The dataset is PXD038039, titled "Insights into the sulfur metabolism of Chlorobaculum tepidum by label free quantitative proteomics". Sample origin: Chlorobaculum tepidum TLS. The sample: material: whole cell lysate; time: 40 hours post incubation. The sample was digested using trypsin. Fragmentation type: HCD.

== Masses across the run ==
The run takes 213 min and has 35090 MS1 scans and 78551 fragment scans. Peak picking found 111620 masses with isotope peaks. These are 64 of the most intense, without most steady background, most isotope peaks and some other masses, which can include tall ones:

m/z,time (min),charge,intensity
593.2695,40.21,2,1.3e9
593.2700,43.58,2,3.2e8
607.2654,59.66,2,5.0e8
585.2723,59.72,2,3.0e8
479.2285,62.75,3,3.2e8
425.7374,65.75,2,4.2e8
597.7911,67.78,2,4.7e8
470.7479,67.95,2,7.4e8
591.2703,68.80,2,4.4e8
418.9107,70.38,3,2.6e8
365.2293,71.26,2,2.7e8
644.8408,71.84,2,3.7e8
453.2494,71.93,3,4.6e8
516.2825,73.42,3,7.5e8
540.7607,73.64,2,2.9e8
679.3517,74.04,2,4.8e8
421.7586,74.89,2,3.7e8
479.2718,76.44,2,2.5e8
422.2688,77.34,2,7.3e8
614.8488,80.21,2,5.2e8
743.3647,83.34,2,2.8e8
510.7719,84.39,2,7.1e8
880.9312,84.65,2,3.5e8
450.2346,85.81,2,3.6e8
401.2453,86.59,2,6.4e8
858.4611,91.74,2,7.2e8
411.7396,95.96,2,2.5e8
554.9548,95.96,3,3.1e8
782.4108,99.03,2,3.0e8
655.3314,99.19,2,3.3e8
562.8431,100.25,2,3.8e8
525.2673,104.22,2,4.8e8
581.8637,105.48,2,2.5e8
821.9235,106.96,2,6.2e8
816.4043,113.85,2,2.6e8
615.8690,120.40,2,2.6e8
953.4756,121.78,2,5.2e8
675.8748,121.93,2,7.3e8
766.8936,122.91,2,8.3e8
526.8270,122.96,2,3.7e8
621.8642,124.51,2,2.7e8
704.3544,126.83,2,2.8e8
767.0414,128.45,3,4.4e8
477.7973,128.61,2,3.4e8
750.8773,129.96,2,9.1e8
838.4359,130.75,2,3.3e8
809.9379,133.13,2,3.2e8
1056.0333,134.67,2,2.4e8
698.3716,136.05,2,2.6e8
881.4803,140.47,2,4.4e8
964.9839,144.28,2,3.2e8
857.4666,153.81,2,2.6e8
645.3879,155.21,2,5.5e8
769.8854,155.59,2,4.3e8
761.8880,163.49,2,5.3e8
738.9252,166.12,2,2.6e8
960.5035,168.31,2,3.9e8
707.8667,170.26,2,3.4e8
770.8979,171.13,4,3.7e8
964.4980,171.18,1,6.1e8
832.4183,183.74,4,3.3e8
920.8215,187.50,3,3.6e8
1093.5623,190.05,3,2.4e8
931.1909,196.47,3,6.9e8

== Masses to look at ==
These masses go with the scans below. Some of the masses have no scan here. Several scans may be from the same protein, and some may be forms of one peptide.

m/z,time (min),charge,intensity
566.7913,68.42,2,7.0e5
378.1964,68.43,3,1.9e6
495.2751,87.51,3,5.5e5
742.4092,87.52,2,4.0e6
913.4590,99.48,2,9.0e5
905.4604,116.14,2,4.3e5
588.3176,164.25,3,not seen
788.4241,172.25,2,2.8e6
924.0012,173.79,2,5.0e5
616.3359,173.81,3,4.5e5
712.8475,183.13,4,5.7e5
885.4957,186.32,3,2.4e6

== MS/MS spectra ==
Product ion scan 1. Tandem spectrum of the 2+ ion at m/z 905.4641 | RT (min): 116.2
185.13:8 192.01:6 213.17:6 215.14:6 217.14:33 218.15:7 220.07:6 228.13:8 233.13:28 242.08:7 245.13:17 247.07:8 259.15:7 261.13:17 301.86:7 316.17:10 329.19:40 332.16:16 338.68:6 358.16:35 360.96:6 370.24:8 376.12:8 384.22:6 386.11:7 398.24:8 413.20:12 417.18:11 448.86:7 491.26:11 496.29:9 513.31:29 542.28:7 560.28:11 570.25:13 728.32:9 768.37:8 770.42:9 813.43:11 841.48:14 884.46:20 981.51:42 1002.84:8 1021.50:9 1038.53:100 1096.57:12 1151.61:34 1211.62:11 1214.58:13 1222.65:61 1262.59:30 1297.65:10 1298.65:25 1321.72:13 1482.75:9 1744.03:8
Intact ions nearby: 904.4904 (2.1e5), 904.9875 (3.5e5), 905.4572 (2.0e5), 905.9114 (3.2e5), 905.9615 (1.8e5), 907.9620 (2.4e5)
Possible sequences:
* IEDMVALGPNGAEPLQR, probability 0.99
Fragment assignments:
m/z 513.31: y4+
m/z 770.42: y7+
m/z 884.46: y8+
m/z 981.51: y9+
m/z 491.26: y9++
m/z 1038.53: y10+
m/z 1151.61: y11+
m/z 1222.65: y12+
m/z 1321.72: y13+
m/z 358.16: b3+
m/z 496.29: y4-NH3+
m/z 1021.50: y10-NH3+
m/z 215.14: a2+
m/z 185.13: AL internal
m/z 247.07: DM internal
m/z 376.12: EDM internal
m/z 417.18: DMVA internal
Likely also present: GIGVALSNGGVAAVTPDGPR (2+), giving b3+ 228.13, y3+ 329.19, b5+ 398.24, y12+ 1096.57, y14+ 1297.65

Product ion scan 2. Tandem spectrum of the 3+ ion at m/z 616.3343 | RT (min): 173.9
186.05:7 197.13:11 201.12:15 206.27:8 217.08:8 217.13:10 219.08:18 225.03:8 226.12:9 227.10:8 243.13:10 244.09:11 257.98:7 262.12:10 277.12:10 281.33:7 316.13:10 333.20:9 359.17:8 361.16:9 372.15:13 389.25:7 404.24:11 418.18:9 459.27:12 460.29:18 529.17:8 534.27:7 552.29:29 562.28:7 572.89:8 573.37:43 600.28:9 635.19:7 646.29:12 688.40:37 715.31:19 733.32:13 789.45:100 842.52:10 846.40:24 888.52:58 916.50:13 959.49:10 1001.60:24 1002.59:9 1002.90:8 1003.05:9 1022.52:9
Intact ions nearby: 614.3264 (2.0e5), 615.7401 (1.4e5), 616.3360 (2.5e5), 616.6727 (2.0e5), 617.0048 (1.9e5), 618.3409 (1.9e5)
Possible sequences:
* M[+15.9949]AAAGLDSLLVTDLATIR, probability 0.99
Fragment assignments:
m/z 389.25: y3+
m/z 460.29: y4+
m/z 573.37: y5+
m/z 688.40: y6+
m/z 789.45: y7+
m/z 888.52: y8+
m/z 1001.60: y9+
m/z 219.08: b2+
m/z 361.16: b4+
m/z 418.18: b5+
m/z 646.29: b7+
m/z 733.32: b8+
m/z 846.40: b9+
m/z 959.49: b10+
m/z 226.12: b3-CH4SO+
m/z 715.31: b8-H2O+
m/z 262.12: a3+
m/z 201.12: SL internal
m/z 217.08: TD internal

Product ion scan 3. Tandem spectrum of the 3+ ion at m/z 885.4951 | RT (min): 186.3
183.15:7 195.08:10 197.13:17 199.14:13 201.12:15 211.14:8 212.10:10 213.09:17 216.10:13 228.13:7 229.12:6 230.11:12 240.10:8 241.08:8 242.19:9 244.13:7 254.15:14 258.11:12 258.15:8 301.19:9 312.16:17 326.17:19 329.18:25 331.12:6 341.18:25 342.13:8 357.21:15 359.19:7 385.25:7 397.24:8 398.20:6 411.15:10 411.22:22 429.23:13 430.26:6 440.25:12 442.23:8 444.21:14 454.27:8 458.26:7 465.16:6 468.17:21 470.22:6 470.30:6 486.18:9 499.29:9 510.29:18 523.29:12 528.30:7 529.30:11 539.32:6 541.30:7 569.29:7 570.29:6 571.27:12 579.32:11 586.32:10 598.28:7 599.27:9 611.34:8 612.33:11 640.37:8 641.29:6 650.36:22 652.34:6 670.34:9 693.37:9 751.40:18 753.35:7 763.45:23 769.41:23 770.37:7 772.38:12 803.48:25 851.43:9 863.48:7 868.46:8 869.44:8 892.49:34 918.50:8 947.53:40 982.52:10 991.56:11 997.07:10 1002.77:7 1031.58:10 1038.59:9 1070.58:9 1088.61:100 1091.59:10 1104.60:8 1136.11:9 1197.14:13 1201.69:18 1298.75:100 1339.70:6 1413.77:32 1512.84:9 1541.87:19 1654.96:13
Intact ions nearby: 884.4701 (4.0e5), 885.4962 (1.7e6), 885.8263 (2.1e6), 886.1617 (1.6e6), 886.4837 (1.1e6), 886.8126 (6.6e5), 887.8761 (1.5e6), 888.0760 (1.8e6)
Possible sequences:
* QETSGIATVILKDPLPVELASGLFR, probability 0.99
Fragment assignments:
m/z 579.32: y5+
m/z 650.36: y6+
m/z 763.45: y7+
m/z 892.49: y8+
m/z 991.56: y9+
m/z 1088.61: y10+
m/z 1201.69: y11+
m/z 1298.75: y12+
m/z 1413.77: y13+
m/z 1541.87: y14+
m/z 1654.96: y15+
m/z 258.11: b2+
m/z 1038.59: b20++
m/z 240.10: b2-H2O+
m/z 241.08: b2-NH3+
m/z 342.13: b3-NH3+
m/z 486.18: b5-NH3+
m/z 598.28: b6-H2O+
m/z 599.27: b6-NH3+
m/z 770.37: b8-H2O+
m/z 869.44: b9-H2O+
m/z 982.52: b10-H2O+
m/z 1339.70: b13-NH3+
m/z 230.11: a2+
m/z 216.10: ASG internal
m/z 258.15: SGI internal
m/z 326.17: DPL internal
m/z 329.18: SGIA internal
m/z 341.18: KDP internal
m/z 357.21: LKD internal
m/z 359.19: TSGI internal
m/z 385.25: IATV internal
m/z 454.27: LKDP internal
m/z 470.30: ILKD internal
m/z 510.29: PVELA internal
Likely also present: VVWM[+15.9949]MVPAGRPVDAVIDGLTPFLR (3+), giving b2+ 199.14, y7+ 803.48, y8+ 918.50, y9+ 1031.58, y14+ 1512.84

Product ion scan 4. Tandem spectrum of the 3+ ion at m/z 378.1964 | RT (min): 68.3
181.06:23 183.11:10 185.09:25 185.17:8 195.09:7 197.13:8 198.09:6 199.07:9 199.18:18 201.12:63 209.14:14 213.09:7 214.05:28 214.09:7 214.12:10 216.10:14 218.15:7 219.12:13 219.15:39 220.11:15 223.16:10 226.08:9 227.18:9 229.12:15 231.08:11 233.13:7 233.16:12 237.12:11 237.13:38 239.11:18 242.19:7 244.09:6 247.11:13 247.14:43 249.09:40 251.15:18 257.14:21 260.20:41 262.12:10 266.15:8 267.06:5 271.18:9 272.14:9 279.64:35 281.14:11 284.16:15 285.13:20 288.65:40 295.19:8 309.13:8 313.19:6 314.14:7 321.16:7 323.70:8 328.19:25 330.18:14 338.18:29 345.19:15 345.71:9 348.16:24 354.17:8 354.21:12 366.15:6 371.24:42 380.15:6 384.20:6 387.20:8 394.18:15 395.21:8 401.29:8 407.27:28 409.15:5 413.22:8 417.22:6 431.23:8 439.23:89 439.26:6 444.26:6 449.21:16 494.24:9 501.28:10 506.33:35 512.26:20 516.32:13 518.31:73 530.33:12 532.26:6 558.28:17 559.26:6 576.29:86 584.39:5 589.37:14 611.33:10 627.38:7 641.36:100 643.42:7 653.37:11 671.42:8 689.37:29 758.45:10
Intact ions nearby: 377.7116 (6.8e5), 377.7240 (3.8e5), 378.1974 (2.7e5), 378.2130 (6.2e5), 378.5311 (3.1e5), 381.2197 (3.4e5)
Possible sequences:
* SQDLLHTYR, probability 0.99
Fragment assignments:
m/z 338.18: y2+
m/z 439.23: y3+
m/z 576.29: y4+
m/z 288.65: y4++
m/z 689.37: y5+
m/z 345.19: y5++
m/z 216.10: b2+
m/z 321.16: y2-NH3+
m/z 558.28: y4-H2O+
m/z 559.26: y4-NH3+
m/z 279.64: y4-H2O++
m/z 198.09: b2-H2O+
m/z 199.07: b2-NH3+

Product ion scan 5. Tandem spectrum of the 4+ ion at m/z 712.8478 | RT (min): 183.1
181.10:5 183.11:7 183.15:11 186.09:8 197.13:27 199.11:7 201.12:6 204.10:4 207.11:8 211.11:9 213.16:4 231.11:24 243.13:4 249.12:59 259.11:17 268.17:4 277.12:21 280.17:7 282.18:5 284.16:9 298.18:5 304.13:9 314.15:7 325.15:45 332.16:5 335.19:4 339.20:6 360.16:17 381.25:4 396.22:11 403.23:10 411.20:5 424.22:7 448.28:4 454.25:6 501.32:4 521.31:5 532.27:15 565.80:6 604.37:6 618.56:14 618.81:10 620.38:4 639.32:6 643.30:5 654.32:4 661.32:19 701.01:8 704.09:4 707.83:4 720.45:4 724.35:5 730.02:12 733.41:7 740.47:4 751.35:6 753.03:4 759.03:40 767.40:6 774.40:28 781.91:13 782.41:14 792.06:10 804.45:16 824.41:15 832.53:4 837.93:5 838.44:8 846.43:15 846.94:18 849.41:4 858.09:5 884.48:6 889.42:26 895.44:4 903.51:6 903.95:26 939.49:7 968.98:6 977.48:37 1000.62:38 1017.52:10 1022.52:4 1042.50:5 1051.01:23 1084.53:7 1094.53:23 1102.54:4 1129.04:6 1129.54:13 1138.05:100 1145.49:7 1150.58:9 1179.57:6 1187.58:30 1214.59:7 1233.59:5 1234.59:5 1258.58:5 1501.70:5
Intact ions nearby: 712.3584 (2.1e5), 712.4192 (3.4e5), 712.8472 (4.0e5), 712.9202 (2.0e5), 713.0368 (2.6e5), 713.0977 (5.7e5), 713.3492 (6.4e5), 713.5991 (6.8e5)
Possible sequences:
* EFTPVSSFFDEFREIKDIEELDR, probability 0.99
Fragment assignments:
m/z 403.23: y3+
m/z 532.27: y4+
m/z 774.40: y6+
m/z 889.42: y7+
m/z 1017.52: y8+
m/z 565.80: y9++
m/z 781.91: y12++
m/z 846.43: y13++
m/z 903.95: y14++
m/z 977.48: y15++
m/z 1051.01: y16++
m/z 701.01: y16+++
m/z 1138.05: y18++
m/z 759.03: y18+++
m/z 1187.58: y19++
m/z 792.06: y19+++
m/z 824.41: y20+++
m/z 618.56: y20++++
m/z 858.09: y21+++
m/z 277.12: b2+
m/z 661.32: b6+
m/z 1094.53: b18++
m/z 730.02: b18+++
m/z 837.93: y13-NH3++
m/z 968.98: y15-NH3++
m/z 1129.04: y18-H2O++
m/z 1129.54: y18-NH3++
m/z 259.11: b2-H2O+
m/z 360.16: b3-H2O+
m/z 643.30: b6-H2O+
m/z 249.12: a2+
m/z 181.10: TP-H2O internal
m/z 197.13: PV internal
m/z 199.11: TP internal
m/z 243.13: EI internal
m/z 280.17: TPV-H2O internal
m/z 284.16: PVS internal
m/z 298.18: TPV internal
m/z 618.81: y20++++ iso1
m/z 782.41: y12++ iso1
m/z 846.94: y13++ iso1
Likely also present: KLDEVIGEMSMVAEGVLTSK (3+), giving y3+ 335.19, y4+ 448.28, y6+ 604.37, y7+ 733.41, y8+ 804.45, y9+ 903.51, b10+ 1102.54, b11+ 1233.59

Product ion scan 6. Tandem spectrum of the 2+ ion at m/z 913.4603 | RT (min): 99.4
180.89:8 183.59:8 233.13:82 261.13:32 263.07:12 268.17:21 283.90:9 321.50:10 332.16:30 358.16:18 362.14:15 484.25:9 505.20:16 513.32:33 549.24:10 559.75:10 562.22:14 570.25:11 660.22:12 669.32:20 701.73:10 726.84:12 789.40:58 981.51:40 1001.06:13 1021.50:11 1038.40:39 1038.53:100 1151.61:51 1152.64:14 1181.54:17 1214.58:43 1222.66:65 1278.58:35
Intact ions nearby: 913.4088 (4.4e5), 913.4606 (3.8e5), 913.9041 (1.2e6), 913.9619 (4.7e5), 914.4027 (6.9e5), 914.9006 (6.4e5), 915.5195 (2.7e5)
Relative to scan 1, the neutral mass is about 15.99 Da heavier. Recurring here: that scan's b3+, y4+, y9+, y10+, y11+ and y12+.
Possible sequences:
* IEDM[+15.9949]VALGPNGAEPLQR, probability 0.90
Fragment assignments:
m/z 513.32: y4+
m/z 981.51: y9+
m/z 1038.53: y10+
m/z 1151.61: y11+
m/z 1222.66: y12+
m/z 358.16: b3+
m/z 505.20: b4+
m/z 1021.50: y10-NH3+
m/z 268.17: LGP internal
m/z 362.14: DM[+15.9949]V internal

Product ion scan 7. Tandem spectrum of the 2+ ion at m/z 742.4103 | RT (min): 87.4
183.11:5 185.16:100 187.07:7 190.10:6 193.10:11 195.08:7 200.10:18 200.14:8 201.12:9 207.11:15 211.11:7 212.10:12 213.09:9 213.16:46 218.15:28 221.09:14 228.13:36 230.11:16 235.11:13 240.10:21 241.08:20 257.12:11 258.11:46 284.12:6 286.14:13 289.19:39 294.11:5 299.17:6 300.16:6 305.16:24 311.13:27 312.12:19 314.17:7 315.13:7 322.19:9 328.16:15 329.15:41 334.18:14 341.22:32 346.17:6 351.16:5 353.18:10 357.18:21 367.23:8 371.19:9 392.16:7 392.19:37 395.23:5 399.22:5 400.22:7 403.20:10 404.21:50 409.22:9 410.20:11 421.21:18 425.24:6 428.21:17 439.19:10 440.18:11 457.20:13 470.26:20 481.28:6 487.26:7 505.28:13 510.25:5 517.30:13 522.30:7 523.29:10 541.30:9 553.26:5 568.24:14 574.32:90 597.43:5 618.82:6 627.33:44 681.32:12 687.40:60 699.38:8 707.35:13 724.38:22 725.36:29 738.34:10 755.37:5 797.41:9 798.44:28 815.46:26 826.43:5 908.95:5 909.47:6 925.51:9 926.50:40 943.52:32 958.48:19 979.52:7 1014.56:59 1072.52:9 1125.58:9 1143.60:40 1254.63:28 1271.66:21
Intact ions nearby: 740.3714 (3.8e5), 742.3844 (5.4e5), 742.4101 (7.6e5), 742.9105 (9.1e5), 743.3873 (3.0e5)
Possible sequences:
* IVQEAQQLGIDAAK, probability 0.99
Fragment assignments:
m/z 218.15: y2+
m/z 289.19: y3+
m/z 404.21: y4+
m/z 517.30: y5+
m/z 574.32: y6+
m/z 687.40: y7+
m/z 815.46: y8+
m/z 943.52: y9+
m/z 1014.56: y10+
m/z 1143.60: y11+
m/z 1271.66: y12+
m/z 213.16: b2+
m/z 341.22: b3+
m/z 470.26: b4+
m/z 541.30: b5+
m/z 797.41: b7+
m/z 200.14: y2-H2O+
m/z 201.12: y2-NH3+
m/z 798.44: y8-NH3+
m/z 925.51: y9-H2O+
m/z 926.50: y9-NH3+
m/z 1125.58: y11-H2O+
m/z 1254.63: y12-NH3+
m/z 627.33: y12-H2O++
m/z 523.29: b5-H2O+
m/z 185.16: a2+
m/z 187.07: DA internal
m/z 200.10: AQ internal
m/z 228.13: VQ internal
m/z 230.11: QE-CO internal
m/z 240.10: QE-H2O internal
m/z 257.12: QQ internal
m/z 258.11: QE internal
m/z 286.14: GID internal
m/z 299.17: QLG internal
m/z 300.16: IDA internal
m/z 311.13: QEA-H2O internal
m/z 328.16: AQQ internal
m/z 329.15: QEA internal
m/z 357.18: VQE internal
m/z 371.19: IDAA internal
m/z 399.22: LGID internal
m/z 428.21: VQEA internal
m/z 457.20: QEAQ internal

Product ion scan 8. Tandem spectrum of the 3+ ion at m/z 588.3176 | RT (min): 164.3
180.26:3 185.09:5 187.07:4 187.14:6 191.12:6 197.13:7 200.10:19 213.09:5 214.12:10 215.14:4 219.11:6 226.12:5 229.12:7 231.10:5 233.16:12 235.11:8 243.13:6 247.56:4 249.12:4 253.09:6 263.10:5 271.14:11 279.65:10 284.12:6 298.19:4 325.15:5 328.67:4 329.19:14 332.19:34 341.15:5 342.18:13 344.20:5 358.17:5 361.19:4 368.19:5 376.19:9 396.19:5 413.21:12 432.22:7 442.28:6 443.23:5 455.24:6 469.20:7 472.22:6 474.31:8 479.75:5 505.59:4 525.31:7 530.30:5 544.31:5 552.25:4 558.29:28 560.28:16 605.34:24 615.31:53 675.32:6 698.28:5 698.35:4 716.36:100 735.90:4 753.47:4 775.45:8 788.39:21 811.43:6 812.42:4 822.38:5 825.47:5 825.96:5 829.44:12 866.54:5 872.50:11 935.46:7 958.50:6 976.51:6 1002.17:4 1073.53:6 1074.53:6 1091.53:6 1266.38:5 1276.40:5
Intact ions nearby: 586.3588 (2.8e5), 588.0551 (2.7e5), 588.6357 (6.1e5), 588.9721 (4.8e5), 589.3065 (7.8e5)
Possible sequences:
* EGTLFTIEPGIYLPGR, probability 0.90
Fragment assignments:
m/z 329.19: y3+
m/z 442.28: y4+
m/z 605.34: y5+
m/z 775.45: y7+
m/z 872.50: y8+
m/z 187.07: b2+

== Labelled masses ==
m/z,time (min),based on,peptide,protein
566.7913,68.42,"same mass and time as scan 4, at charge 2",SQDLLHTYR,pepP
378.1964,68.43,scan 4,SQDLLHTYR,pepP
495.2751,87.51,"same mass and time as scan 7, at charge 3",IVQEAQQLGIDAAK,pepP
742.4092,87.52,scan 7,IVQEAQQLGIDAAK,pepP
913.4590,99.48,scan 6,IEDM[+15.9949]VALGPNGAEPLQR,pepP
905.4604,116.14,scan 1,IEDMVALGPNGAEPLQR,pepP
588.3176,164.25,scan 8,EGTLFTIEPGIYLPGR,pepP
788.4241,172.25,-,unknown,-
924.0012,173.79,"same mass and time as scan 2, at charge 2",M[+15.9949]AAAGLDSLLVTDLATIR,pepP
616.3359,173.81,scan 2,M[+15.9949]AAAGLDSLLVTDLATIR,pepP
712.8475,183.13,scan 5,EFTPVSSFFDEFREIKDIEELDR,pepP
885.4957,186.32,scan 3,QETSGIATVILKDPLPVELASGLFR,pepP

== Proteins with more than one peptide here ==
- Scans 1, 2, 3, 4, 5, 6, 7 and 8: 7 peptides of Aminopeptidase P (pepP, Q8KC18). These scans cover residues 2-10, 21-38, 72-96, 124-146, 254-267, 320-335 and 340-356 of its 364 residues.